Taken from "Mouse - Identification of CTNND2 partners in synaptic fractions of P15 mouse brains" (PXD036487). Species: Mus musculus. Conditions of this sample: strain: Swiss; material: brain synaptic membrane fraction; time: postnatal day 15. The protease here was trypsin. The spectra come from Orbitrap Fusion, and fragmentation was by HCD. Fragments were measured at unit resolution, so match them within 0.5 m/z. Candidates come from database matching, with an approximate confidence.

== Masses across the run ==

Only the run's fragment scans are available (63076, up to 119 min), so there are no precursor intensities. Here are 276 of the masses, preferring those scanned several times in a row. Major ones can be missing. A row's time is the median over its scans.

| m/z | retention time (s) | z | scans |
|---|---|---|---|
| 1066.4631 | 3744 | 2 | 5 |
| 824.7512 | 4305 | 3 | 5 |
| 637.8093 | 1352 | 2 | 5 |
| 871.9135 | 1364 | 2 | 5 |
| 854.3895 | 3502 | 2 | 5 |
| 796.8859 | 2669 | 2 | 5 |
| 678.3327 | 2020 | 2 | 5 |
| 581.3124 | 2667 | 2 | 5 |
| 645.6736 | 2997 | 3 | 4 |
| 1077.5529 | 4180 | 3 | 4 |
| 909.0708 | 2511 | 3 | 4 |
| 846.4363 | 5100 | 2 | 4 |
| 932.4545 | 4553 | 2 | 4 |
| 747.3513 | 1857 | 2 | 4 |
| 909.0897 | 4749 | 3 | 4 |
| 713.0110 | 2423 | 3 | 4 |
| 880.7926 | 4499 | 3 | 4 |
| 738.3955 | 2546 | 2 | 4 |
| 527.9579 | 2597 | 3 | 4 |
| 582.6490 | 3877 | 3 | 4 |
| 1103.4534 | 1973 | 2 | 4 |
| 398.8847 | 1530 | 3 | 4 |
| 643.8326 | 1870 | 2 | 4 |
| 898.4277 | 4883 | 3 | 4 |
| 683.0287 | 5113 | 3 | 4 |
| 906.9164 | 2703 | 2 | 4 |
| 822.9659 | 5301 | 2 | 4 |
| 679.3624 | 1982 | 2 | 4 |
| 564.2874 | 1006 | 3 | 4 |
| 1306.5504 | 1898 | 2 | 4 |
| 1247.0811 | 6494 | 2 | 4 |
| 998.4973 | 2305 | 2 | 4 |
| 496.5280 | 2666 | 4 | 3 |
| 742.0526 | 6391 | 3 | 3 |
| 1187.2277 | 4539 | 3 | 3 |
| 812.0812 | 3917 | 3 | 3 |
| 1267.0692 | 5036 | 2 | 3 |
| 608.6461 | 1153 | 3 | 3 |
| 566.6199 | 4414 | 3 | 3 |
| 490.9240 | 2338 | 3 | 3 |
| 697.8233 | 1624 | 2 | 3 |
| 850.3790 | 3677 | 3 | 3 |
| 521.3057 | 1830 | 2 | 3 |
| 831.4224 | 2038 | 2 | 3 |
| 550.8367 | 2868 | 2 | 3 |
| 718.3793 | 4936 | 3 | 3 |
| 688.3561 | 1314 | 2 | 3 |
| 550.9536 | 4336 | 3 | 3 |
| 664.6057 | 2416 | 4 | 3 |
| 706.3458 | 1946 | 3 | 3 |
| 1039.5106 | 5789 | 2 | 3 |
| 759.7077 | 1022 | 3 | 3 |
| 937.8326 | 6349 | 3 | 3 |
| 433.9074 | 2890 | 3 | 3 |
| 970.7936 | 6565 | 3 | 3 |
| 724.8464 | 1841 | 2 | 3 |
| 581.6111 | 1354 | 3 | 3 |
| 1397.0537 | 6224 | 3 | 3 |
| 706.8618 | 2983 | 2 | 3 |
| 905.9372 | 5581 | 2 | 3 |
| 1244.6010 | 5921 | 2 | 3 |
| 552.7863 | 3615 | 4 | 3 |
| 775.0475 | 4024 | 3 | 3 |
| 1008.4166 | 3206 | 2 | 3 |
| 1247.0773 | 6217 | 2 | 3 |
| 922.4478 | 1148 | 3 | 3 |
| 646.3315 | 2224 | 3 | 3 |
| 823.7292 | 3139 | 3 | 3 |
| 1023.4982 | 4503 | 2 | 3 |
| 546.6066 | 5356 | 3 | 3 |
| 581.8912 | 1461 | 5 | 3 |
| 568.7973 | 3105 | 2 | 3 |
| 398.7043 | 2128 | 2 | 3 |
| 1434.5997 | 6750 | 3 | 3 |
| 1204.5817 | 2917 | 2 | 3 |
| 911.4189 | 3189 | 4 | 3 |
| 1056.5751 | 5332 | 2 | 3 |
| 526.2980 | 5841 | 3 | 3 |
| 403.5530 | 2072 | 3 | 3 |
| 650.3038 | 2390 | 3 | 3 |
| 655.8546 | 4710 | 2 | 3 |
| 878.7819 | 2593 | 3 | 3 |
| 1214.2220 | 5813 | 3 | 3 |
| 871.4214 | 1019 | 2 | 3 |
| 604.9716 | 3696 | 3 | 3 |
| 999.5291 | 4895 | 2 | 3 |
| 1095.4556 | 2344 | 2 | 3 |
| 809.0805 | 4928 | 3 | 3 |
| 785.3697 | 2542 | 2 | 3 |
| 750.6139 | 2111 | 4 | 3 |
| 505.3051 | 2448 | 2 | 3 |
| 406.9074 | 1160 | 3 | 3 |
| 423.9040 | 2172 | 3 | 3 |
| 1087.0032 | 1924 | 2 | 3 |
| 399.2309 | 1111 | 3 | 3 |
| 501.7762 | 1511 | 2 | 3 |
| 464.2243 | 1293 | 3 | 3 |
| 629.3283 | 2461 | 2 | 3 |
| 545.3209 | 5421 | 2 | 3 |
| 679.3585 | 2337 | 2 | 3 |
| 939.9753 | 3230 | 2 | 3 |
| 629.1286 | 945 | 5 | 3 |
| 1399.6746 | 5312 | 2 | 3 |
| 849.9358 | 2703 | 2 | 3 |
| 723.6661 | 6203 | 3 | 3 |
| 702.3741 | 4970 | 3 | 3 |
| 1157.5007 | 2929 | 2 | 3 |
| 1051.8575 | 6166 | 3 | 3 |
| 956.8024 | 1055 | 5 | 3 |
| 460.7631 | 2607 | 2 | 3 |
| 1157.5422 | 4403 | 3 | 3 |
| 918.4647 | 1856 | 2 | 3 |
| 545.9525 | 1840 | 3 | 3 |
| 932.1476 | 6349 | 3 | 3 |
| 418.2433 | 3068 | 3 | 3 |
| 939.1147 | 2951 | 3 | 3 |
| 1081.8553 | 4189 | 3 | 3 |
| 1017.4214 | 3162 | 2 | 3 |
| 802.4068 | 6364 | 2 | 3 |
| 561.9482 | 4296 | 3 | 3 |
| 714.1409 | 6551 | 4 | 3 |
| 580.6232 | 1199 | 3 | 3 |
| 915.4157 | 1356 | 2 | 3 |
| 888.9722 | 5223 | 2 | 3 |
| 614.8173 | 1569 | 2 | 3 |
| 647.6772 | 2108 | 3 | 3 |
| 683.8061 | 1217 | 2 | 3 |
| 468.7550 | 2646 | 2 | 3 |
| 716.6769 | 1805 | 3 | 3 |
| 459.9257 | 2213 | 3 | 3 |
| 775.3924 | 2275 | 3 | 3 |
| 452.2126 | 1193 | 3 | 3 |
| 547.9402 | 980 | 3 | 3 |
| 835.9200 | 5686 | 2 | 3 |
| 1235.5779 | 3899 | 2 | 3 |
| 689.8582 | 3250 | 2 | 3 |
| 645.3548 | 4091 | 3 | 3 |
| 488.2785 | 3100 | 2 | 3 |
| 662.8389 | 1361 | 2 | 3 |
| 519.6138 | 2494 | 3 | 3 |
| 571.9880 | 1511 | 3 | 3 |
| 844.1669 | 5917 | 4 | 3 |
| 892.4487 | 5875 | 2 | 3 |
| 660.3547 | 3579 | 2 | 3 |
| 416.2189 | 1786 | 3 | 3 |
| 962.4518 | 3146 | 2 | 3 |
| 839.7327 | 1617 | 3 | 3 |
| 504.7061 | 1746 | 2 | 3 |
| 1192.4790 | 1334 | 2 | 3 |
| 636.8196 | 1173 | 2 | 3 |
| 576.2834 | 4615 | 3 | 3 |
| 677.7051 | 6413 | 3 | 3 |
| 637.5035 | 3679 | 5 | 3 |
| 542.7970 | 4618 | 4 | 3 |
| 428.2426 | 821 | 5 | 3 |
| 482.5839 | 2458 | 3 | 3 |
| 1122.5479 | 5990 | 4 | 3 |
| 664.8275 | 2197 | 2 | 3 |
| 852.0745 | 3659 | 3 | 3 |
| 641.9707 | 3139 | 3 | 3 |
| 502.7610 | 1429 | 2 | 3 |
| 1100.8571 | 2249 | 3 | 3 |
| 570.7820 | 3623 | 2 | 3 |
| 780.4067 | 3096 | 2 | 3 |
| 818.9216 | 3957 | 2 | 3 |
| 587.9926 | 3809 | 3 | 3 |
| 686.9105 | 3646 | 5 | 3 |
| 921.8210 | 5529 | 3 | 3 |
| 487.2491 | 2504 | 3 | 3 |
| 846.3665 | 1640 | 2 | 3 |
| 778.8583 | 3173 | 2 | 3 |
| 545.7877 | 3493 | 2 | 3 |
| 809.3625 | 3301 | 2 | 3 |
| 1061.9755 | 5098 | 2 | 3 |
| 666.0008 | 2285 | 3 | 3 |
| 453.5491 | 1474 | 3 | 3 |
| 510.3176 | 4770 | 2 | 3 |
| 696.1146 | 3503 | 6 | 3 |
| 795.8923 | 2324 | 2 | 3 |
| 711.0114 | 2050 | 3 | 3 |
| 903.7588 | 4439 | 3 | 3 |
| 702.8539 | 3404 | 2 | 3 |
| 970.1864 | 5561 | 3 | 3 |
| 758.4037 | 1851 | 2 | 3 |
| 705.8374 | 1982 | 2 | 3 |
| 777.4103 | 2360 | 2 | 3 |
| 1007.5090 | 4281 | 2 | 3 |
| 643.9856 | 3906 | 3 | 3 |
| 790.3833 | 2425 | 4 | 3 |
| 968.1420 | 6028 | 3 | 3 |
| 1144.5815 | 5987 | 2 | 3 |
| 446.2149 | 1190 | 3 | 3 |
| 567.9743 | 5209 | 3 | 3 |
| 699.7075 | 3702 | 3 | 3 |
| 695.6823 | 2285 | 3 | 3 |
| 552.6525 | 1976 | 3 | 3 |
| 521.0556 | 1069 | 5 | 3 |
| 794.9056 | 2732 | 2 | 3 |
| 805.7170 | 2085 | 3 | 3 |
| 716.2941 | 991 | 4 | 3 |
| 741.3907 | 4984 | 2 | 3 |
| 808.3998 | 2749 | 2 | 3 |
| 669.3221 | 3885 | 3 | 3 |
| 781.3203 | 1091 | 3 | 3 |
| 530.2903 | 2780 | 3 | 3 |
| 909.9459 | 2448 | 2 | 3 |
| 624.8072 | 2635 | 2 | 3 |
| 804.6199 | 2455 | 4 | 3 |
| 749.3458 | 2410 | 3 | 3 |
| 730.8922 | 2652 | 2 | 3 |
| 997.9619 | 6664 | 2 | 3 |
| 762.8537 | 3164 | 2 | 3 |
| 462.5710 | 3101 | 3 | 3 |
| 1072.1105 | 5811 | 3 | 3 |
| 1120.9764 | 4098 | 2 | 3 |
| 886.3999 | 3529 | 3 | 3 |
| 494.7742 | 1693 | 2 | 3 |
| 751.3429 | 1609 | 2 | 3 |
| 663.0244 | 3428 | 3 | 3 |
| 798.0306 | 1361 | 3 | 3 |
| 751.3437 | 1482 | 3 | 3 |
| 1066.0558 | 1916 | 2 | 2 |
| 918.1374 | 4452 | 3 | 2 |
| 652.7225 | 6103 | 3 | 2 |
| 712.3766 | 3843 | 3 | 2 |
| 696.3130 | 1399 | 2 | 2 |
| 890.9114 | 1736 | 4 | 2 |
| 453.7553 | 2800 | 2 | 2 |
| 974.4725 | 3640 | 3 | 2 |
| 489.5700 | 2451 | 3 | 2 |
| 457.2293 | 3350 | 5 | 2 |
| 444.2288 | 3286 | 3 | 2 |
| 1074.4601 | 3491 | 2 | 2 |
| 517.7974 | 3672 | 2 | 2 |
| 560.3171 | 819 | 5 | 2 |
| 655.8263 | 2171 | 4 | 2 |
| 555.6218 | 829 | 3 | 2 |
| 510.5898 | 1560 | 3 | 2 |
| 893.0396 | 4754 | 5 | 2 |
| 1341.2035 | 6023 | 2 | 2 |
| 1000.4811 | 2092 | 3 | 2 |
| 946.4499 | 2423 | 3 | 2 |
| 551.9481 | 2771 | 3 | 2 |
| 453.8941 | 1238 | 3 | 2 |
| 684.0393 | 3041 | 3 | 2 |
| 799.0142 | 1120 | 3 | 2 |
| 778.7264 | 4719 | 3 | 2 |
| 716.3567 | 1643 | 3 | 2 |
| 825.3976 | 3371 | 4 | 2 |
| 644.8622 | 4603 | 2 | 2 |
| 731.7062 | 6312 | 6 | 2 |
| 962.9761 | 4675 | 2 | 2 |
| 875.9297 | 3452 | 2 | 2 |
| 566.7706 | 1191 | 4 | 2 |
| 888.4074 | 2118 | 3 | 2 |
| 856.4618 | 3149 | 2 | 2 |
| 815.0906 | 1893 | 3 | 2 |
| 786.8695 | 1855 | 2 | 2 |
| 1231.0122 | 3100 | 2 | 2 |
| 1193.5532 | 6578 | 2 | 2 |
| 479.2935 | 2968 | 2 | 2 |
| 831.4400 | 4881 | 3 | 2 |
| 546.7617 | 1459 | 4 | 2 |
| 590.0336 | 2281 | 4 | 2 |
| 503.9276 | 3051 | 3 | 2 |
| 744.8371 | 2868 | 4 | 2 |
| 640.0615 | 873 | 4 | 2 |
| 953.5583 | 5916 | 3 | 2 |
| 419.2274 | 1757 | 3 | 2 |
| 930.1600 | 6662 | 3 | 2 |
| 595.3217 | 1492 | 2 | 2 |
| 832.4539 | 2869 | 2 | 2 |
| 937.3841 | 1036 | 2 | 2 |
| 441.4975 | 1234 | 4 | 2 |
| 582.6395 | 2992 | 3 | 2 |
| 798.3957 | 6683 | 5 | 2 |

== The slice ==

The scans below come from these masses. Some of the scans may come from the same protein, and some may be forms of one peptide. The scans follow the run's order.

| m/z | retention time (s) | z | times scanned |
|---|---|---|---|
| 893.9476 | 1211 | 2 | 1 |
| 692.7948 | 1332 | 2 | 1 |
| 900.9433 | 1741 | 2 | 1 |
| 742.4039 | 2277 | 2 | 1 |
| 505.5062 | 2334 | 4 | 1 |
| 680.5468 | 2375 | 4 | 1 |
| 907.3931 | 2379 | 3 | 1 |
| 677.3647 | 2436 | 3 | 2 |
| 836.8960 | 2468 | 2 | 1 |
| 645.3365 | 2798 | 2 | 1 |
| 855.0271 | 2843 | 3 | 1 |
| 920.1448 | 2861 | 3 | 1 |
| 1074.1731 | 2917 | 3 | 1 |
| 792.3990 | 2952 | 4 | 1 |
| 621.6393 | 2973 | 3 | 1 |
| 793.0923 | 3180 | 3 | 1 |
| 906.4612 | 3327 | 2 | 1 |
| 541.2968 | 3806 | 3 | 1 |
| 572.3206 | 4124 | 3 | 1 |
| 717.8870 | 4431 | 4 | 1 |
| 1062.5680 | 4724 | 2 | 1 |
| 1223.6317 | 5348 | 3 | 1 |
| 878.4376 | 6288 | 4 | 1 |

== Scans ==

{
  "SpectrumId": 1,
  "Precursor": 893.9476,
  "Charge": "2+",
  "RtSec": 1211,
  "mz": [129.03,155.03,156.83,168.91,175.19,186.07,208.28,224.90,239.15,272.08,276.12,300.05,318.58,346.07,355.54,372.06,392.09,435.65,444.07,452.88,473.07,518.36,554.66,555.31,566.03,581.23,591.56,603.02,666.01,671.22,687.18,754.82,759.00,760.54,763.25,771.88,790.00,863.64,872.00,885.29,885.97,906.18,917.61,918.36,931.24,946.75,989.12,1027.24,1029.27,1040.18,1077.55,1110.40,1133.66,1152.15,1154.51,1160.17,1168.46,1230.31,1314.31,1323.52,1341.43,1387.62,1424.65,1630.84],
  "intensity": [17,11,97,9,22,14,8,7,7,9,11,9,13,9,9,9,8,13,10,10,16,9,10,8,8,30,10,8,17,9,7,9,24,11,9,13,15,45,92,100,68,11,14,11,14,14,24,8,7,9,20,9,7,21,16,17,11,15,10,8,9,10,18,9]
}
Peak labels:
m/z 175.19: y1
m/z 276.12: y2
m/z 917.61: y9
m/z 759.00: y16++
m/z 1630.84: y17
m/z 372.06: b3
m/z 473.07: b4
m/z 671.22: b6
m/z 1323.52: b14
m/z 1424.65: b15
m/z 129.03: a1
m/z 885.29: parent-H2O++
Assignment: RNTTPTGAAPPAGMTSTR
Confidence in the match: 99%
Next best: nothing close

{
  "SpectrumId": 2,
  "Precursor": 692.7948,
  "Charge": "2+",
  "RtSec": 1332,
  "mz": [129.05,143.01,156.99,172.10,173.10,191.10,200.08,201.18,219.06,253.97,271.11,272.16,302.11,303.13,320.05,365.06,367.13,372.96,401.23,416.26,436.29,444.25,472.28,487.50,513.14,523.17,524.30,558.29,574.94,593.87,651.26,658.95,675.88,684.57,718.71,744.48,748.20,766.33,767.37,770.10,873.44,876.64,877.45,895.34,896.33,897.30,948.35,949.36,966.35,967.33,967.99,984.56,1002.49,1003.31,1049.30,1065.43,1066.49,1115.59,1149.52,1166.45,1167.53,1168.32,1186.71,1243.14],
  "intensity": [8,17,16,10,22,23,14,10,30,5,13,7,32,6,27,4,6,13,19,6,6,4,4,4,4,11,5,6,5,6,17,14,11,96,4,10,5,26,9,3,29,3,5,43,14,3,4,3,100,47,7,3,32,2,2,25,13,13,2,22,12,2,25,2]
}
Peak labels:
m/z 365.06: y3
m/z 436.29: y4
m/z 523.17: y5
m/z 651.26: y6
m/z 766.33: y7
m/z 895.34: y8
m/z 966.35: y9
m/z 1065.43: y10
m/z 1166.45: y11
m/z 219.06: b2
m/z 320.05: b3
m/z 156.99: y1-H2O
m/z 748.20: y7-H2O
m/z 877.45: y8-H2O
m/z 948.35: y9-H2O
m/z 1149.52: y11-NH3
m/z 302.11: b3-H2O
m/z 401.23: b4-H2O
m/z 472.28: b5-H2O
m/z 1002.49: b10-H2O
m/z 191.10: a2
m/z 684.57: parent-NH3++
m/z 524.30: y5 isotope
m/z 767.37: y7 isotope
m/z 896.33: y8 isotope
m/z 967.33: y9 isotope
m/z 1066.49: y10 isotope
m/z 1167.53: y11 isotope
Assignment: SMTVAEDQSASCR
Confidence in the match: 99%
Next best: nothing close

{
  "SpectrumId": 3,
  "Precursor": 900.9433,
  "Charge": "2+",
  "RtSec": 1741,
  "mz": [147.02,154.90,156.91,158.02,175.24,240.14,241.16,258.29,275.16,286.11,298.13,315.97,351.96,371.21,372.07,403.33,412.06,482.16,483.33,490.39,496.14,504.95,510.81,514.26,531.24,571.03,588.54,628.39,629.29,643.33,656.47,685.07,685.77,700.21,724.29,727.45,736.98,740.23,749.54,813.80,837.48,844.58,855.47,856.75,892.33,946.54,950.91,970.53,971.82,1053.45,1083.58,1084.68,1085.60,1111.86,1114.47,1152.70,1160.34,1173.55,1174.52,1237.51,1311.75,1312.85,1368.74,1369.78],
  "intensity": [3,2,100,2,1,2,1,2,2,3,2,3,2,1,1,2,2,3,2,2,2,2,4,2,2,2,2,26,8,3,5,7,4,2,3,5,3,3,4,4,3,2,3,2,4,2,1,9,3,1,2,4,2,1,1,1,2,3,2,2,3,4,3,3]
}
Peak labels:
m/z 275.16: y2
m/z 403.33: y3
m/z 628.39: y5
m/z 727.45: y6
m/z 855.47: y7
m/z 970.53: y8
m/z 1311.75: y11
m/z 656.47: y11++
m/z 1368.74: y12
m/z 685.07: y12++
m/z 749.54: y13++
m/z 1173.55: b11
m/z 258.29: y2-NH3
m/z 514.26: y4-NH3
m/z 837.48: y7-H2O
m/z 156.91: b2-H2O
m/z 286.11: b3-H2O
m/z 629.29: y5 isotope
m/z 1174.52: b11 isotope
Assignment: SSEEGPMLDQVPQQKK
Confidence in the match: 99%
Next best: nothing close

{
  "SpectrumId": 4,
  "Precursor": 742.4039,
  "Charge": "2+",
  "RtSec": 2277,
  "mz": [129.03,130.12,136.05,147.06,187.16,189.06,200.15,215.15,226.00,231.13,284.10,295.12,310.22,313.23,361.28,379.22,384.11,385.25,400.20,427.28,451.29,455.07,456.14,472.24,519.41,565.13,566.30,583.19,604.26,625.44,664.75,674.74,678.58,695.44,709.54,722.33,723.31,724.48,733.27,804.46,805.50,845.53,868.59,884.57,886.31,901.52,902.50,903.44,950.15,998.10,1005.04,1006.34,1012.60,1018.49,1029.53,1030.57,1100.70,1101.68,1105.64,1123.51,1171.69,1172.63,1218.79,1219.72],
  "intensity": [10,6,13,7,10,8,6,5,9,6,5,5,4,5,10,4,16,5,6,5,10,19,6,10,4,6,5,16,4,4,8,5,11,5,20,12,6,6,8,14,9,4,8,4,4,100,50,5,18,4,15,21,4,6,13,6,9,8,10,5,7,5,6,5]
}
Peak labels:
m/z 400.20: y4
m/z 804.46: y8
m/z 901.52: y9
m/z 451.29: y9++
m/z 1029.53: y10
m/z 1100.70: y11
m/z 1171.69: y12
m/z 313.23: b3
m/z 384.11: b4
m/z 455.07: b5
m/z 583.19: b6
m/z 1012.60: y10-NH3
m/z 295.12: b3-H2O
m/z 565.13: b6-H2O
m/z 427.28: a5
m/z 385.25: b4 isotope
m/z 456.14: b5 isotope
m/z 805.50: y8 isotope
m/z 902.50: y9 isotope
m/z 1030.57: y10 isotope
m/z 1101.68: y11 isotope
m/z 1172.63: y12 isotope
Assignment: SPQAAQPPPPLPGAR
Confidence in the match: 90%
Next best: nothing close

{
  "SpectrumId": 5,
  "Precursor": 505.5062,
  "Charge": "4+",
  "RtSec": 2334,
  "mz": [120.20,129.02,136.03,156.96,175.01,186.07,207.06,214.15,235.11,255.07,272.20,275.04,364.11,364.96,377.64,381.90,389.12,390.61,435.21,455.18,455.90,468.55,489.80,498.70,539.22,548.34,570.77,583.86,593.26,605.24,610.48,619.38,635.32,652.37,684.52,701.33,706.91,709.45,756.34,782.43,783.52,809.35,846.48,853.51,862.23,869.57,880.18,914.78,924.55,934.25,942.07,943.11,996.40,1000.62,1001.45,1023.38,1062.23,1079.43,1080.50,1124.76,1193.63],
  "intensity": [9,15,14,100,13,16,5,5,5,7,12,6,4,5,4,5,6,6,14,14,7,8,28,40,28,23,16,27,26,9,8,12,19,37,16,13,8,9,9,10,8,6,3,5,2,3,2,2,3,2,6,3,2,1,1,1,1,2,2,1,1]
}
Peak labels:
m/z 175.01: y1
m/z 272.20: y2
m/z 435.21: y3
m/z 548.34: y4
m/z 635.32: y5
m/z 782.43: y6
m/z 853.51: y7
m/z 924.55: y8
m/z 390.61: b8++
m/z 455.18: b9++
m/z 996.40: b10
m/z 498.70: b10++
m/z 583.86: b12++
m/z 156.96: y1-H2O
m/z 255.07: y2-NH3
m/z 489.80: b10-H2O++
m/z 539.22: b11-H2O++
m/z 610.48: b13-H2O++
m/z 129.02: a1
m/z 619.38: b13++ or b6-NH3
m/z 120.20: immonium F
m/z 136.03: immonium Y
Assignment: RASPHSSGESVAAFSLYPR
Confidence in the match: 99%
Next best: nothing close

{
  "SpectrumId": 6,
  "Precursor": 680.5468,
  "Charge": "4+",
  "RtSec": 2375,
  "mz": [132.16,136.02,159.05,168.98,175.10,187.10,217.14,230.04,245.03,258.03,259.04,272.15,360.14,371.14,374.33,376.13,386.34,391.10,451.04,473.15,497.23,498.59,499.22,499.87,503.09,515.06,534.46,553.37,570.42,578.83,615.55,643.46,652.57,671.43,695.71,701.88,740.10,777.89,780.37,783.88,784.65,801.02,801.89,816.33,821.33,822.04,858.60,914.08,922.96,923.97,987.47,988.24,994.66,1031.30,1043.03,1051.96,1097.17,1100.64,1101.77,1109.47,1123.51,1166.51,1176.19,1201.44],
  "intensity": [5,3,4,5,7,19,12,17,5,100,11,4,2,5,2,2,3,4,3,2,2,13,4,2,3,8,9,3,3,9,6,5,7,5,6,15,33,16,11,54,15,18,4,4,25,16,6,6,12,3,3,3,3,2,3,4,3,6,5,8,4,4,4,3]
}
Peak labels:
m/z 175.10: y1
m/z 578.83: y11++
m/z 643.46: y12++
m/z 801.02: y15++
m/z 534.46: y15+++
m/z 858.60: y16++
m/z 922.96: y17++
m/z 987.47: y18++
m/z 1051.96: y19++
m/z 701.88: y19+++
m/z 1109.47: y20++
m/z 740.10: y20+++
m/z 783.88: y21+++
m/z 821.33: y22+++
m/z 258.03: b2
m/z 371.14: b3
m/z 497.23: y4-H2O
m/z 230.04: a2
m/z 515.06: y4 or y9++
m/z 159.05: immonium W
Assignment: AWIMDEEEDGEEEGAGGRQDPSRR
Confidence in the match: 99%
Next best: nothing close

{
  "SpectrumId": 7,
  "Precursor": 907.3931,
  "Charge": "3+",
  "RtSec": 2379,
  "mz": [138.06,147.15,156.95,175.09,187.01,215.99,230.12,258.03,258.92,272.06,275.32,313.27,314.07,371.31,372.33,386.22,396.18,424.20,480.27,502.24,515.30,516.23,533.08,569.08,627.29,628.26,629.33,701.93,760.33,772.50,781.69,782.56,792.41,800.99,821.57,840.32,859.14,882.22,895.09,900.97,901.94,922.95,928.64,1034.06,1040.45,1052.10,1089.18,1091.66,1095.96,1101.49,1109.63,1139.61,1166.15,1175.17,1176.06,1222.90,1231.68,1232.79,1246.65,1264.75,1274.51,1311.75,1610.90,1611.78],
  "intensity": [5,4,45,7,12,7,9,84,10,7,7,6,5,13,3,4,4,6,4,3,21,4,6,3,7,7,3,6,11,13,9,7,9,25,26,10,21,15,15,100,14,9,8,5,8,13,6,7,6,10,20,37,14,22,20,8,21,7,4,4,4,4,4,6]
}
Peak labels:
m/z 175.09: y1
m/z 515.30: y4
m/z 772.50: y14++
m/z 800.99: y15++
m/z 922.95: y17++
m/z 1052.10: y19++
m/z 701.93: y19+++
m/z 1109.63: y20++
m/z 1175.17: y21++
m/z 1231.68: y22++
m/z 821.57: y22+++
m/z 258.03: b2
m/z 371.31: b3
m/z 502.24: b4
m/z 156.95: y1-H2O
m/z 313.27: y2-H2O
m/z 1139.61: y11-NH3
m/z 1166.15: y21-H2O++
m/z 230.12: a2
m/z 1222.90: y22-H2O++ or y22-NH3++
m/z 900.97: parent-H2O+++
m/z 372.33: b3 isotope
m/z 516.23: y4 isotope
Assignment: AWIMDEEEDGEEEGAGGRQDPSRR at M+1
Confidence in the match: 90%
Next best: nothing close

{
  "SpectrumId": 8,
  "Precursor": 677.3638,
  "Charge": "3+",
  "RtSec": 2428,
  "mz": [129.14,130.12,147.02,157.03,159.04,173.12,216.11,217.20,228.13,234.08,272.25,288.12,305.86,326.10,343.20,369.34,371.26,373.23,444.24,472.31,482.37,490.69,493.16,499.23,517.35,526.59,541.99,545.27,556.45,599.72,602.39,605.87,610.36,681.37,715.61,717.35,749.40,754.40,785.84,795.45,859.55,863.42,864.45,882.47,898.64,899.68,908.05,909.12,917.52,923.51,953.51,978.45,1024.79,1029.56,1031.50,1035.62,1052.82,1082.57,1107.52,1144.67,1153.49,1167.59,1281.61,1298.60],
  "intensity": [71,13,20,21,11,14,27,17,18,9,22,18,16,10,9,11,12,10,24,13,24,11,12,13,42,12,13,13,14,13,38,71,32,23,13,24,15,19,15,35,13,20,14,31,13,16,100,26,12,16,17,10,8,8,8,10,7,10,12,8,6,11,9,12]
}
Peak labels:
m/z 147.02: y1
m/z 234.08: y2
m/z 517.35: y5
m/z 717.35: y7
m/z 917.52: y9
m/z 1031.50: y10
m/z 1144.67: y11
m/z 795.45: y15++
m/z 859.55: y16++
m/z 908.05: y17++
m/z 605.87: y17+++
m/z 216.11: b2
m/z 157.03: b3++
m/z 129.14: y1-H2O
Assignment: SKPQDSDKLNSLSIPSVSK
Confidence in the match: 99%
Next best: nothing close

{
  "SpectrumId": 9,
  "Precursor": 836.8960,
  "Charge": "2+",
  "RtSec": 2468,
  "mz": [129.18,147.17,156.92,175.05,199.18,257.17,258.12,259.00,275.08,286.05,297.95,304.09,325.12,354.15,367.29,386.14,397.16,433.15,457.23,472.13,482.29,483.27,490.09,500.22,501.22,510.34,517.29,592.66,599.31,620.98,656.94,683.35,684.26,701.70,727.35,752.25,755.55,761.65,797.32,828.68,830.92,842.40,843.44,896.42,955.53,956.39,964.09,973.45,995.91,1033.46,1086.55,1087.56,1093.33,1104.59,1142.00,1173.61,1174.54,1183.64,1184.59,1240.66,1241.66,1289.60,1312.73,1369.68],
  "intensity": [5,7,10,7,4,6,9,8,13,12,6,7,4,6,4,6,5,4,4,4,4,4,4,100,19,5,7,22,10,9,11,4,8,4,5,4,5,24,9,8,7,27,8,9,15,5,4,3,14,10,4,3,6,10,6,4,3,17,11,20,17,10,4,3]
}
Against scan 3, this peptide measures about 128.09 Da lighter. Recurring here: that scan's b11. Moved by the same mass: scan 3's y3 to 275.08 (y2 here), y5 to 500.22 (y4 here), y6 to 599.31 (y5 here), y7 to 727.35 (y6 here), y8 to 842.40 (y7 here).
Peak labels:
m/z 275.08: y2
m/z 500.22: y4
m/z 599.31: y5
m/z 727.35: y6
m/z 842.40: y7
m/z 955.53: y8
m/z 1086.55: y9
m/z 1183.64: y10
m/z 592.66: y10++
m/z 1240.66: y11
m/z 620.98: y11++
m/z 1369.68: y12
m/z 175.05: b2
m/z 304.09: b3
m/z 433.15: b4
m/z 490.09: b5
m/z 1173.61: b11
m/z 257.17: y2-H2O
m/z 258.12: y2-NH3
m/z 386.14: y3-NH3
m/z 482.29: y4-H2O
m/z 156.92: b2-H2O
m/z 286.05: b3-H2O
m/z 472.13: b5-H2O
m/z 501.22: y4 isotope
m/z 843.44: y7 isotope
m/z 956.39: y8 isotope
m/z 1087.56: y9 isotope
m/z 1174.54: b11 isotope
m/z 1184.59: y10 isotope
m/z 1241.66: y11 isotope
Assignment: SSEEGPMLDQVPQQK
Confidence in the match: 99%
Next best: nothing close

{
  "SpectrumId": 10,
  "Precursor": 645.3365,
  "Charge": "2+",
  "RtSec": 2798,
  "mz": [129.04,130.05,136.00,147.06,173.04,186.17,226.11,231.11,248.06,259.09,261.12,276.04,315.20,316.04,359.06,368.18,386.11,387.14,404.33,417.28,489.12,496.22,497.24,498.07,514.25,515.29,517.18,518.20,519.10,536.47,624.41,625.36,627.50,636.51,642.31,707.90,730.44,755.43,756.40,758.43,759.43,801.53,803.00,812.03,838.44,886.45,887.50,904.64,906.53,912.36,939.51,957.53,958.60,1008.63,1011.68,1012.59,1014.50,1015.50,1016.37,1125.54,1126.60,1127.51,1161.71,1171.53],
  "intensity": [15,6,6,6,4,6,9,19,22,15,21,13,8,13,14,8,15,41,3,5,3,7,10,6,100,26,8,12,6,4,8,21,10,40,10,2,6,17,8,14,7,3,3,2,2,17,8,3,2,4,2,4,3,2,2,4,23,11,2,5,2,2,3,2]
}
Peak labels:
m/z 147.06: y1
m/z 261.12: y2
m/z 417.28: y4
m/z 514.25: y5
m/z 642.31: y6
m/z 755.43: y7
m/z 886.45: y8
m/z 957.53: y9
m/z 1014.50: y10
m/z 1161.71: y11
m/z 276.04: b2
m/z 129.04: y1-H2O
m/z 496.22: y5-H2O
m/z 497.24: y5-NH3
m/z 625.36: y6-NH3
m/z 939.51: y9-H2O
m/z 259.09: b2-NH3
m/z 315.20: b3-H2O
m/z 316.04: b3-NH3
m/z 386.11: b4-H2O
m/z 387.14: b4-NH3
m/z 517.18: b5-H2O
m/z 518.20: b5-NH3
m/z 912.36: b9-H2O
m/z 1012.59: b10-NH3
m/z 1125.54: b11-H2O
m/z 248.06: a2
m/z 636.51: parent-H2O++
m/z 515.29: y5 isotope
m/z 519.10: b5-NH3 isotope
m/z 756.40: y7 isotope
m/z 887.50: y8 isotope
m/z 958.60: y9 isotope
m/z 1015.50: y10 isotope
Assignment: QFGAMLQPGVNK
Confidence in the match: 99%
Next best: nothing close

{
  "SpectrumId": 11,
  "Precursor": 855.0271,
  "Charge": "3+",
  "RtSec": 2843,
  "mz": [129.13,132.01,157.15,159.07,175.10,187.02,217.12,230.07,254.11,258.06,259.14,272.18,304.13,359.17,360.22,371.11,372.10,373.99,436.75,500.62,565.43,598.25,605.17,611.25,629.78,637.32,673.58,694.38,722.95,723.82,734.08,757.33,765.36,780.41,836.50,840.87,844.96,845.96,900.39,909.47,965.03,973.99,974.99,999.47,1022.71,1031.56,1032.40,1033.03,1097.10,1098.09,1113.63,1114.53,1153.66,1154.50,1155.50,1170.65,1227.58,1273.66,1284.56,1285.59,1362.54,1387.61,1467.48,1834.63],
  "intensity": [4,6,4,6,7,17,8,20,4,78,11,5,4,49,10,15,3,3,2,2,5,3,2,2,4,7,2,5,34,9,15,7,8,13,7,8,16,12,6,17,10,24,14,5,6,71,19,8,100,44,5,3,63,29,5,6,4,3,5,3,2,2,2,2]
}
Compared with scan 6, the neutral mass is about 156.10 Da lighter. The peaks in common include that scan's b2, b3 and y1. Moved by the same mass, divided by the ion's charge: that scan's y11++ to 500.62 (y10++ here), y12++ to 565.43 (y11++ here), y15++ to 722.95 (y14++ here), y16++ to 780.41 (y15++ here), y17++ to 844.96 (y16++ here).
Peak labels:
m/z 175.10: y1
m/z 359.17: y3
m/z 436.75: y8++
m/z 500.62: y10++
m/z 565.43: y11++
m/z 629.78: y12++
m/z 1387.61: y13
m/z 694.38: y13++
m/z 722.95: y14++
m/z 780.41: y15++
m/z 844.96: y16++
m/z 909.47: y17++
m/z 973.99: y18++
m/z 1031.56: y19++
m/z 1097.10: y20++
m/z 1153.66: y21++
m/z 258.06: b2
m/z 371.11: b3
m/z 157.15: y1-H2O
m/z 900.39: y17-H2O++
m/z 965.03: y18-H2O++
m/z 230.07: a2
m/z 159.07: immonium W
m/z 360.22: y3 isotope
m/z 372.10: b3 isotope
Assignment: AWIMDEEEDGEEEGAGGRQDPSR
Confidence in the match: 99%
Next best: nothing close

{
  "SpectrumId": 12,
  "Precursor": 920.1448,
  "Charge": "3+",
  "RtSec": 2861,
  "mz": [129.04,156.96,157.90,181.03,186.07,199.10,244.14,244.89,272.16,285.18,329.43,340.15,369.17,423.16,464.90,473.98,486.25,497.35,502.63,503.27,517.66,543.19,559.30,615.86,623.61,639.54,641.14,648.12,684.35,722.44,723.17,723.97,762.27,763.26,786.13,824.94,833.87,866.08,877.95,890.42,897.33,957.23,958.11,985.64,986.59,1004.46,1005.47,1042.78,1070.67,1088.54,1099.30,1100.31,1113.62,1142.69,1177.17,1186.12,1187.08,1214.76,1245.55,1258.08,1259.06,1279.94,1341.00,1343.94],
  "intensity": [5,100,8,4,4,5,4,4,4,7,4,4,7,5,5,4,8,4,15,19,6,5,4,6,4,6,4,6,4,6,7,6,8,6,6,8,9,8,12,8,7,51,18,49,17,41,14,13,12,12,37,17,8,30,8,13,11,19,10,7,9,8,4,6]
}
Peak labels:
m/z 272.16: y2
m/z 486.25: y4
m/z 722.44: y6
m/z 1004.46: y9
m/z 503.27: y9++
m/z 559.30: y10++
m/z 1245.55: y12
m/z 957.23: y18++
m/z 985.64: y19++
m/z 1070.67: y21++
m/z 1099.30: y22++
m/z 1142.69: y23++
m/z 762.27: y23+++
m/z 1186.12: y24++
m/z 1214.76: y25++
m/z 1258.08: y26++
m/z 1343.94: y29++
m/z 129.04: b2
m/z 186.07: b3
m/z 156.96: y1-H2O
m/z 1177.17: y24-H2O++
m/z 369.17: b6-H2O
m/z 543.19: b8-H2O
m/z 1005.47: y9 isotope
Assignment: AGGGSGSSGGLGPPGRPYGAIPGQHVTLPR at M+1
Confidence in the match: 99%
Next best: nothing close

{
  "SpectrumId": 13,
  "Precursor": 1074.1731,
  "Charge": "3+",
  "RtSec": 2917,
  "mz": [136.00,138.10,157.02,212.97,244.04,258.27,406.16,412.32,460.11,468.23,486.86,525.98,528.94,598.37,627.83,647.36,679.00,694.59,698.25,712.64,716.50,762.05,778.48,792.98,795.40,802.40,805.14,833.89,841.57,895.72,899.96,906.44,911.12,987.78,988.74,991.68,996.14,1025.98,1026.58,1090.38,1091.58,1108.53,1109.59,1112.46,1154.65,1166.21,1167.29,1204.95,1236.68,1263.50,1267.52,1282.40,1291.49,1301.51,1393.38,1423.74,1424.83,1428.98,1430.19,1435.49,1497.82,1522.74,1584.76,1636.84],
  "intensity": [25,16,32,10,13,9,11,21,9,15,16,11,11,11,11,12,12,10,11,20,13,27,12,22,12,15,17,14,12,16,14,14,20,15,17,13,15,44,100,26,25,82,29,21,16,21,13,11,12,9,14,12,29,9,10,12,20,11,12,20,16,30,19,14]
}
Peak labels:
m/z 138.10: y2++
m/z 412.32: y3
m/z 795.40: y7
m/z 1108.53: y10
m/z 1236.68: y11
m/z 1497.82: y14
m/z 1584.76: y15
m/z 792.98: y15++
m/z 996.14: y28+++
m/z 712.64: b13++
m/z 1522.74: b14
m/z 762.05: b14++
m/z 258.27: y2-NH3
m/z 778.48: y7-NH3
m/z 906.44: y8-H2O
m/z 1423.74: b13 or y13-NH3
m/z 136.00: immonium Y
m/z 1109.59: y10 isotope
Assignment: AYQETSGHLESGYVISGTCQPSEGNLVHQK at M+1
Confidence in the match: 90%
Next best: nothing close

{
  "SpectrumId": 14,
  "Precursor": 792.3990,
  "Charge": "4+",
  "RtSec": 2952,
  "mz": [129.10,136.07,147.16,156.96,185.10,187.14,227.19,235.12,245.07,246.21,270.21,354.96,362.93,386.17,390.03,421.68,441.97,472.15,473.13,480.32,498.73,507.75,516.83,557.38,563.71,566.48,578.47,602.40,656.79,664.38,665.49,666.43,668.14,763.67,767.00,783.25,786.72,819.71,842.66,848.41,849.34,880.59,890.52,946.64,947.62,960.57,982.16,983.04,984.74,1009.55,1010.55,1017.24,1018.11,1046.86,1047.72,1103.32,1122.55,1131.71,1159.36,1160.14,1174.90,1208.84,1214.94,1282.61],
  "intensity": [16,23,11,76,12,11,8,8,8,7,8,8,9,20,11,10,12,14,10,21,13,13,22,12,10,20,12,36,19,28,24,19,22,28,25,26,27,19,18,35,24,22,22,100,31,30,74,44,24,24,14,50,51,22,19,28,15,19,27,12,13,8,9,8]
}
Peak labels:
m/z 386.17: y4
m/z 602.40: y6
m/z 960.57: y10
m/z 946.64: y20++
m/z 982.16: y21++
m/z 1017.24: y22++
m/z 1159.36: y25++
m/z 270.21: b2
m/z 480.32: b4
m/z 664.38: b6
m/z 848.41: b8
m/z 516.83: b10++
m/z 566.48: b11++
m/z 1046.86: b22++
m/z 1103.32: b23++
m/z 1282.61: b27++
m/z 156.96: y1-H2O
m/z 1208.84: b26-H2O++
m/z 1131.71: b11 or b24++
m/z 849.34: b8 isotope
Assignment: LRPLPSPSPSVAAGCSESRGAALGATESEGPGR at M+2
Confidence in the match: 99%
Next best: nothing close

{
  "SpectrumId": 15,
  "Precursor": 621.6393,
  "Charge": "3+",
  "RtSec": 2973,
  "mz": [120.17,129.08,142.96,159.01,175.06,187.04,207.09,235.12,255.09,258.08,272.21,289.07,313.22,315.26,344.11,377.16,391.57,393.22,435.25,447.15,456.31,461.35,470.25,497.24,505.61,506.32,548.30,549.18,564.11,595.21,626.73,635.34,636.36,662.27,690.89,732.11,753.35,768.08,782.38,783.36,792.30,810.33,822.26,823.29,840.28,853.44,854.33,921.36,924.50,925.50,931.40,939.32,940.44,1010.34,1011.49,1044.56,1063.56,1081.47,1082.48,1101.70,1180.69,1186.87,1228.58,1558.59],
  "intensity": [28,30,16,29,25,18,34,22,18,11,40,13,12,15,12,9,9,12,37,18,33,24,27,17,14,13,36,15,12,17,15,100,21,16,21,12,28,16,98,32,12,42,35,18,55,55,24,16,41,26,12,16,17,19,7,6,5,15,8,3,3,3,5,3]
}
Compared with scan 5, the neutral mass is about 156.10 Da lighter. Recurring here: that scan's y1, y2, y3, y4, y5, y6, y7 and y8. Moved by the same mass, divided by the ion's charge: that scan's b9++ to 377.16 (b8++ here), b10 to 840.28 (b9 here), b12++ to 505.61 (b11++ here).
Peak labels:
m/z 175.06: y1
m/z 272.21: y2
m/z 435.25: y3
m/z 548.30: y4
m/z 635.34: y5
m/z 782.38: y6
m/z 853.44: y7
m/z 924.50: y8
m/z 159.01: b2
m/z 393.22: b4
m/z 753.35: b8
m/z 377.16: b8++
m/z 840.28: b9
m/z 939.32: b10
m/z 470.25: b10++
m/z 1010.34: b11
m/z 505.61: b11++
m/z 1081.47: b12
m/z 1228.58: b13
m/z 255.09: y2-NH3
m/z 921.36: b10-H2O
m/z 461.35: b10-H2O++
m/z 1063.56: b12-H2O
m/z 120.17: immonium F
m/z 636.36: y5 isotope
m/z 783.36: y6 isotope
m/z 854.33: y7 isotope
m/z 925.50: y8 isotope
m/z 1011.49: b11 isotope
m/z 1082.48: b12 isotope
Assignment: ASPHSSGESVAAFSLYPR
Confidence in the match: 99%
Next best: nothing close

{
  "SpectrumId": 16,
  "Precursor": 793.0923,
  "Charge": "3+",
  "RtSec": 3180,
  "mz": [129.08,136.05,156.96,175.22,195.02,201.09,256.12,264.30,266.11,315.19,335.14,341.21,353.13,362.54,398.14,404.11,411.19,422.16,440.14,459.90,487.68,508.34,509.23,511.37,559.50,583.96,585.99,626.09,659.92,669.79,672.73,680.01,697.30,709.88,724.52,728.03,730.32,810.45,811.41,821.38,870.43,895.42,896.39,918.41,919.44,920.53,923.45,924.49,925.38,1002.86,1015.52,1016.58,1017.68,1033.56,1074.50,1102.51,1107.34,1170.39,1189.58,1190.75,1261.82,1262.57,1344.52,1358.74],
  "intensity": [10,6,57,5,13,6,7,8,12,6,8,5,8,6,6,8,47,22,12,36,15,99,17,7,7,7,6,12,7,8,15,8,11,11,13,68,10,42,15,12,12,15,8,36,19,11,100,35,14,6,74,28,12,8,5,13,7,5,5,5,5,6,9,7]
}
Peak labels:
m/z 175.22: y1
m/z 724.52: y6
m/z 821.38: y7
m/z 411.19: y7++
m/z 918.41: y8
m/z 459.90: y8++
m/z 1015.52: y9
m/z 508.34: y9++
m/z 1102.51: y10
m/z 1189.58: y11
m/z 728.03: y14++
m/z 440.14: b5
m/z 697.30: b8
m/z 810.45: b9
m/z 923.45: b10
m/z 559.50: b12++
m/z 730.32: b16++
m/z 156.96: y1-H2O
m/z 422.16: b5-H2O
m/z 585.99: b13-H2O++
m/z 672.73: b15-H2O++
m/z 895.42: a10
m/z 811.41: b9 isotope
m/z 919.44: y8 isotope
m/z 924.49: b10 isotope
m/z 1016.58: y9 isotope
Assignment: ASGSHGSLLLPPASSPPPPQVPQR
Confidence in the match: 98%
Next best: nothing close

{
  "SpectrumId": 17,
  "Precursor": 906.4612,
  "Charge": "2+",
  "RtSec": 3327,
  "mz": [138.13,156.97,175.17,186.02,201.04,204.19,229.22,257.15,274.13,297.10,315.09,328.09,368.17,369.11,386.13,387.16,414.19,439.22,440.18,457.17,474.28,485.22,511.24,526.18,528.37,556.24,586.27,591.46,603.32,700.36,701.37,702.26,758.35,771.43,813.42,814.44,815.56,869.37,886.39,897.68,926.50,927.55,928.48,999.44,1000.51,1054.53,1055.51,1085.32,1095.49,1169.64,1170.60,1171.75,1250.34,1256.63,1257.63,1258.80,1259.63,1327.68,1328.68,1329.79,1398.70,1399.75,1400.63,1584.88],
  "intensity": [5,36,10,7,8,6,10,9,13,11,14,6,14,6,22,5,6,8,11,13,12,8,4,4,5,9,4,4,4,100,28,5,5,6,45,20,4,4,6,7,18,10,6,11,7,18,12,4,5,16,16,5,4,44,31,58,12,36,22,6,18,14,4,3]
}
Peak labels:
m/z 175.17: y1
m/z 274.13: y2
m/z 474.28: y4
m/z 603.32: y5
m/z 700.36: y6
m/z 813.42: y7
m/z 926.50: y8
m/z 1054.53: y9
m/z 1169.64: y10
m/z 1256.63: y11
m/z 1327.68: y12
m/z 1398.70: y13
m/z 229.22: b2
m/z 414.19: b5
m/z 485.22: b6
m/z 556.24: b7
m/z 758.35: b9
m/z 886.39: b10
m/z 999.44: b11
m/z 156.97: y1-H2O
m/z 257.15: y2-NH3
m/z 586.27: y5-NH3
m/z 869.37: b10-NH3
m/z 1095.49: b12-NH3
m/z 201.04: a2
m/z 315.09: a4
m/z 386.13: a5 or y3-NH3
m/z 457.17: a6 or y4-NH3
m/z 897.68: parent-H2O++
m/z 701.37: y6 isotope
m/z 814.44: y7 isotope
m/z 927.55: y8 isotope
m/z 1000.51: b11 isotope
m/z 1055.51: y9 isotope
m/z 1257.63: y11 isotope
m/z 1328.68: y12 isotope
m/z 1399.75: y13 isotope
Assignment: VEGGAAASDQILPEAEVR
Confidence in the match: 99%
Next best: nothing close

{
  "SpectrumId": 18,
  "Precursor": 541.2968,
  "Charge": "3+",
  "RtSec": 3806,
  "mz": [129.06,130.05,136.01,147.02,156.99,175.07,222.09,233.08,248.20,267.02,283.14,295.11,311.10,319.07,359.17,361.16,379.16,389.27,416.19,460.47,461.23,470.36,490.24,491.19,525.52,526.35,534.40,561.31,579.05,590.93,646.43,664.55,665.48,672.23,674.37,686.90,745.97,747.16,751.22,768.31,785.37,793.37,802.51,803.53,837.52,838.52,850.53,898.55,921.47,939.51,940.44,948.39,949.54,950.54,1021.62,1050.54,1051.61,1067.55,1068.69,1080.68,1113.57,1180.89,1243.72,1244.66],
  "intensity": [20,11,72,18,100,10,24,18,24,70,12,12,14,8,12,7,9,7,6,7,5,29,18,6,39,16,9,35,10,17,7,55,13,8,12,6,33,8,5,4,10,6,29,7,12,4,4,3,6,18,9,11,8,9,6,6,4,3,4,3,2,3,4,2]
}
Peak labels:
m/z 147.02: y1
m/z 248.20: y2
m/z 361.16: y3
m/z 646.43: y6
m/z 802.51: y8
m/z 939.51: y9
m/z 470.36: y9++
m/z 1067.55: y10
m/z 534.40: y10++
m/z 590.93: y11++
m/z 664.55: y12++
m/z 745.97: y13++
m/z 295.11: b2
m/z 129.06: y1-H2O
m/z 525.52: y10-H2O++
m/z 1243.72: b11-H2O
m/z 267.02: a2
m/z 136.01: immonium Y
m/z 803.53: y8 isotope
m/z 940.44: y9 isotope
Assignment: MYFIQHGVVSVLTK
Confidence in the match: 99%
Next best: nothing close

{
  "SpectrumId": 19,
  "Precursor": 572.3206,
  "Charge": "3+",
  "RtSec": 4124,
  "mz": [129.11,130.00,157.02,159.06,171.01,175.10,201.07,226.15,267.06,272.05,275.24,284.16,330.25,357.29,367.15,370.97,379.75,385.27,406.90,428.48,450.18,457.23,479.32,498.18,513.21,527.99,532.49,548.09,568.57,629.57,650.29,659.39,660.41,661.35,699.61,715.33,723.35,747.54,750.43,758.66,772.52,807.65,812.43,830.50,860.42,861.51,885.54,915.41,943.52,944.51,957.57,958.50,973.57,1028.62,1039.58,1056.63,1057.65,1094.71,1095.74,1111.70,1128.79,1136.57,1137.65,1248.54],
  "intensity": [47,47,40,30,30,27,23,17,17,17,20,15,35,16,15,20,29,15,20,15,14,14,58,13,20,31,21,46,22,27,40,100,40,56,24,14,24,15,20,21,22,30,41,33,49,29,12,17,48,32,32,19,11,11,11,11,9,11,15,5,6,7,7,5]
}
Peak labels:
m/z 175.10: y1
m/z 450.18: y4
m/z 650.29: y6
m/z 860.42: y8
m/z 957.57: y9
m/z 479.32: y9++
m/z 527.99: y10++
m/z 159.06: b3++
m/z 548.09: b6
m/z 661.35: b7
m/z 379.75: b8++
m/z 428.48: b9++
m/z 157.02: y1-H2O
m/z 1248.54: b13-NH3
m/z 861.51: y8 isotope
m/z 958.50: y9 isotope
Assignment: KTSSGSLPPPLSLFGAR
Confidence in the match: 99%
Next best: nothing close

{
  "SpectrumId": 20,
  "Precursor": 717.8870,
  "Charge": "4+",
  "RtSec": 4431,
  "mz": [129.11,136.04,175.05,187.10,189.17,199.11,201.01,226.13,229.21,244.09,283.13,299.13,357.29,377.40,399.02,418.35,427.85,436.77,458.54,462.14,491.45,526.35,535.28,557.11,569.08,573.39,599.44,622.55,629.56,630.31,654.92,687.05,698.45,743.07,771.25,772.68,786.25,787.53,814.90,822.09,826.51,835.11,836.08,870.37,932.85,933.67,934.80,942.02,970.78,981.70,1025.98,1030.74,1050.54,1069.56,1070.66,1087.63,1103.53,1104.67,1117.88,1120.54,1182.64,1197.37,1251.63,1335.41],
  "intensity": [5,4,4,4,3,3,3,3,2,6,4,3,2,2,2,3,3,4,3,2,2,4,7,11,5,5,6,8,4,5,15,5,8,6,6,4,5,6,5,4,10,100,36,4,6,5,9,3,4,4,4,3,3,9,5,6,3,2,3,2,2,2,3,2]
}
Peak labels:
m/z 175.05: y1
m/z 418.35: y4
m/z 743.07: y13++
m/z 835.11: y15++
m/z 557.11: y15+++
m/z 934.80: y17++
m/z 599.44: b5
m/z 771.25: b7
m/z 436.77: b8++
m/z 1087.63: b10
m/z 244.09: y2-H2O
m/z 870.37: y8-NH3
m/z 1069.56: b10-H2O
m/z 1182.64: b11-H2O
m/z 1070.66: b10-H2O isotope
Assignment: KEIEVTATQSIPSLLLEETPRDGVSR
Confidence in the match: 99%
Next best: nothing close

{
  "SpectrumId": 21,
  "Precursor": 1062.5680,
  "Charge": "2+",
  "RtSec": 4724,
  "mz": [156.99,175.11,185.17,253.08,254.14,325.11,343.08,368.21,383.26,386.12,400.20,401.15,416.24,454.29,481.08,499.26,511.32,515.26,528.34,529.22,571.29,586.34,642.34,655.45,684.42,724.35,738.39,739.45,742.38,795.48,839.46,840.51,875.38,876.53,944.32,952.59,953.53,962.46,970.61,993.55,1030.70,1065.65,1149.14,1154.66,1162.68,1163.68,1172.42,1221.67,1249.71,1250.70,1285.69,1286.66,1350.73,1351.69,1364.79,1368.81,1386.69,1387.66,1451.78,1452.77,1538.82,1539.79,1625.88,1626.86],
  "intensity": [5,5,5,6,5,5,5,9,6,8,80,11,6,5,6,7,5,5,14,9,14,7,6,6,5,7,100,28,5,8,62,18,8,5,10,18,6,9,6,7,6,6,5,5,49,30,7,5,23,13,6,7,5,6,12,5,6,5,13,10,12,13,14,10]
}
Peak labels:
m/z 175.11: y1
m/z 400.20: y4
m/z 528.34: y5
m/z 738.39: y7
m/z 839.46: y8
m/z 952.59: y9
m/z 1065.65: y10
m/z 1162.68: y11
m/z 1249.71: y12
m/z 1364.79: y13
m/z 1451.78: y14
m/z 1538.82: y15
m/z 1625.88: y16
m/z 970.61: y20++
m/z 185.17: b2
m/z 386.12: b5
m/z 499.26: b6
m/z 586.34: b7
m/z 875.38: b10
m/z 962.46: b11
m/z 1285.69: b14
m/z 1386.69: b15
m/z 383.26: y4-NH3
m/z 511.32: y5-NH3
m/z 368.21: b5-H2O
m/z 655.45: b8-H2O
m/z 742.38: b9-H2O
m/z 944.32: b11-H2O
m/z 1154.66: b13-H2O
m/z 1368.81: b15-H2O
m/z 401.15: y4 isotope
m/z 739.45: y7 isotope
m/z 840.51: y8 isotope
m/z 876.53: b10 isotope
m/z 953.53: y9 isotope
m/z 1163.68: y11 isotope
m/z 1250.70: y12 isotope
m/z 1387.66: b15 isotope
m/z 1452.77: y14 isotope
m/z 1539.79: y15 isotope
m/z 1626.86: y16 isotope
Assignment: ALGGSLSSSDSPLLTPLQPGAR
Confidence in the match: 99%
Next best: nothing close

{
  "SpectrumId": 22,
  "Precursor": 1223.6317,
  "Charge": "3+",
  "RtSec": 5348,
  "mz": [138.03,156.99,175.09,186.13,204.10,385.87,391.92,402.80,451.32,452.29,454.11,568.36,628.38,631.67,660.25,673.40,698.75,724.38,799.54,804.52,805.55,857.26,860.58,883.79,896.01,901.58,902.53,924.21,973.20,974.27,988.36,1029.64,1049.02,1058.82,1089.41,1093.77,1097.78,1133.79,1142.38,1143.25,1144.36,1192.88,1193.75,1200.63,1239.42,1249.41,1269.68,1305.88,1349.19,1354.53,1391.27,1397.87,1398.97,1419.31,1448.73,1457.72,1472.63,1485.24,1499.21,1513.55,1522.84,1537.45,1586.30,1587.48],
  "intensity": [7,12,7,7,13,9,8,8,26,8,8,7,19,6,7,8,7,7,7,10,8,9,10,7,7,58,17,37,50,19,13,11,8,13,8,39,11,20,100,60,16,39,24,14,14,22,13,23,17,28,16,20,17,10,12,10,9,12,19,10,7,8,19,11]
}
Against scan 4, the neutral mass is about 2185.08 Da heavier. The peaks in common include scan 4's y8, y9, y9++ and y10.
Peak labels:
m/z 175.09: y1
m/z 804.52: y8
m/z 402.80: y8++
m/z 901.58: y9
m/z 451.32: y9++
m/z 1029.64: y10
m/z 698.75: y14++
m/z 860.58: y16++
m/z 896.01: y17++
m/z 973.20: y19++
m/z 1093.77: y21++
m/z 1142.38: y22++
m/z 1192.88: y23++
m/z 1249.41: y24++
m/z 1305.88: y25++
m/z 1354.53: y26++
m/z 1397.87: y27++
m/z 1499.21: y29++
m/z 673.40: b8
m/z 568.36: b7-H2O
m/z 156.99: a2 or y1-H2O
m/z 924.21: y19-H3PO4++ or y18++
m/z 1200.63: b25-H3PO4++ or y24-H3PO4++
m/z 1586.30: b33-H3PO4++ or y31++
m/z 902.53: y9 isotope
Assignment: ALGGSLSSSDSPLLTPLQPGARS[Phospho]PQAAQPPPPLPGAR
Confidence in the match: 85%
Next best: nothing close

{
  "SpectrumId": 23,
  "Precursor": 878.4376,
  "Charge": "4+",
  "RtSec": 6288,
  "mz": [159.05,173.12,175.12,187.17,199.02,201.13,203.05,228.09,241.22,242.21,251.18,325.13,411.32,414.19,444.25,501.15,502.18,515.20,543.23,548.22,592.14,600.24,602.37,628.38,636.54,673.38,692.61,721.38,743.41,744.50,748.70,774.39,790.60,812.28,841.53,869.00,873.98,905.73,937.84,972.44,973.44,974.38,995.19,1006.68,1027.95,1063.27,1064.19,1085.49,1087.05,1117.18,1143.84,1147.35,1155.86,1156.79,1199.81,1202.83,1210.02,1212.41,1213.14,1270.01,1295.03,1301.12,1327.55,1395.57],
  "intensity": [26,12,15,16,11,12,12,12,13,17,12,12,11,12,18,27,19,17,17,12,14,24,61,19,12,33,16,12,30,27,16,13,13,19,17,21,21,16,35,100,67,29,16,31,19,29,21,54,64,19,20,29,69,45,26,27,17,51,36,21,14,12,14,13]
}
Peak labels:
m/z 444.25: y4
m/z 602.37: y6
m/z 673.38: y7
m/z 790.60: y14++
m/z 1213.14: y22++
m/z 1270.01: y23++
m/z 1327.55: y24++
m/z 251.18: b2
m/z 414.19: b3
m/z 515.20: b4
m/z 628.38: b5
m/z 743.41: b6
m/z 972.44: b9
m/z 1085.49: b10
m/z 543.23: b10++
m/z 692.61: b13++
m/z 242.21: y2-H2O
m/z 159.05: immonium W
m/z 973.44: b9 isotope
Assignment: HLYTLDGGDIINALCFSPNRYWLCAATGPSIK at M+1
Confidence in the match: 95%
Next best: nothing close

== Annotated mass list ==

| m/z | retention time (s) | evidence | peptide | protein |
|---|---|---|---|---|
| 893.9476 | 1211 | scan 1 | RNTTPTGAAPPAGMTSTR | Map4 (or a close relative) |
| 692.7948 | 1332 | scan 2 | SMTVAEDQSASCR | Map4 (or a close relative) |
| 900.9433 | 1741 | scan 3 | SSEEGPMLDQVPQQKK | Map4 (or a close relative) |
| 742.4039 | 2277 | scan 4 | SPQAAQPPPPLPGAR | Hcn4 |
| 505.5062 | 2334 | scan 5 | RASPHSSGESVAAFSLYPR | Hcn4 |
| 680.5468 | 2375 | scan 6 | AWIMDEEEDGEEEGAGGRQDPSRR | Hcn4 |
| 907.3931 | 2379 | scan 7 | AWIMDEEEDGEEEGAGGRQDPSRR at M+1 | Hcn4 |
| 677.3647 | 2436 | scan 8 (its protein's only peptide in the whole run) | SKPQDSDKLNSLSIPSVSK | Camlg (rests on one peptide) |
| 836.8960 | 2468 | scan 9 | SSEEGPMLDQVPQQK | Map4 (or a close relative) |
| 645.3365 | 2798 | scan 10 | QFGAMLQPGVNK | Hcn4 |
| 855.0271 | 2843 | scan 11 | AWIMDEEEDGEEEGAGGRQDPSR | Hcn4 |
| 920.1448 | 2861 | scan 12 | AGGGSGSSGGLGPPGRPYGAIPGQHVTLPR at M+1 | Hcn4 |
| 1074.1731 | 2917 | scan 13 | AYQETSGHLESGYVISGTCQPSEGNLVHQK at M+1 | Map4 (or a close relative) |
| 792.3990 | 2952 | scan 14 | LRPLPSPSPSVAAGCSESRGAALGATESEGPGR at M+2 | Hcn4 |
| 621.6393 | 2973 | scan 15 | ASPHSSGESVAAFSLYPR | Hcn4 |
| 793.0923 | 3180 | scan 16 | ASGSHGSLLLPPASSPPPPQVPQR | Hcn4 |
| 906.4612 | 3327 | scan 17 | VEGGAAASDQILPEAEVR | Hcn4 |
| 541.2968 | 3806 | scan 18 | MYFIQHGVVSVLTK | Hcn4 (or a close relative) |
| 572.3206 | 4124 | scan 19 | KTSSGSLPPPLSLFGAR | Hcn4 |
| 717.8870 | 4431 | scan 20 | KEIEVTATQSIPSLLLEETPRDGVSR | Map4 (or a close relative) |
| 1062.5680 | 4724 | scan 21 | ALGGSLSSSDSPLLTPLQPGAR | Hcn4 |
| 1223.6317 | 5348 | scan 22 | ALGGSLSSSDSPLLTPLQPGARS[Phospho]PQAAQPPPPLPGAR | Hcn4 |
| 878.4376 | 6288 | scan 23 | HLYTLDGGDIINALCFSPNRYWLCAATGPSIK at M+1 | Rack1 |

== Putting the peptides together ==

- Scans 1, 2, 3, 9, 13 and 20: 6 peptides of Isoform 4 of Microtubule-associated protein 4 (Map4, P27546-4). These scans cover residues 100-129, 276-291, 352-364, 463-488 and 691-708 of its 902 residues. Each could also come from a close relative.
- Scans 4, 5, 6, 7, 10, 11, 12, 14, 15, 16, 17, 18, 19, 21 and 22: 14 peptides of Potassium/sodium hyperpolarization-activated cyclic nucleotide-gated channel 4 (Hcn4, O70507). These scans cover residues 23-46, 50-82, 190-207, 217-228, 632-645, 914-950, 1045-1068 and 1103-1168 of its 1201 residues. 1 of the peptides could also come from a close relative.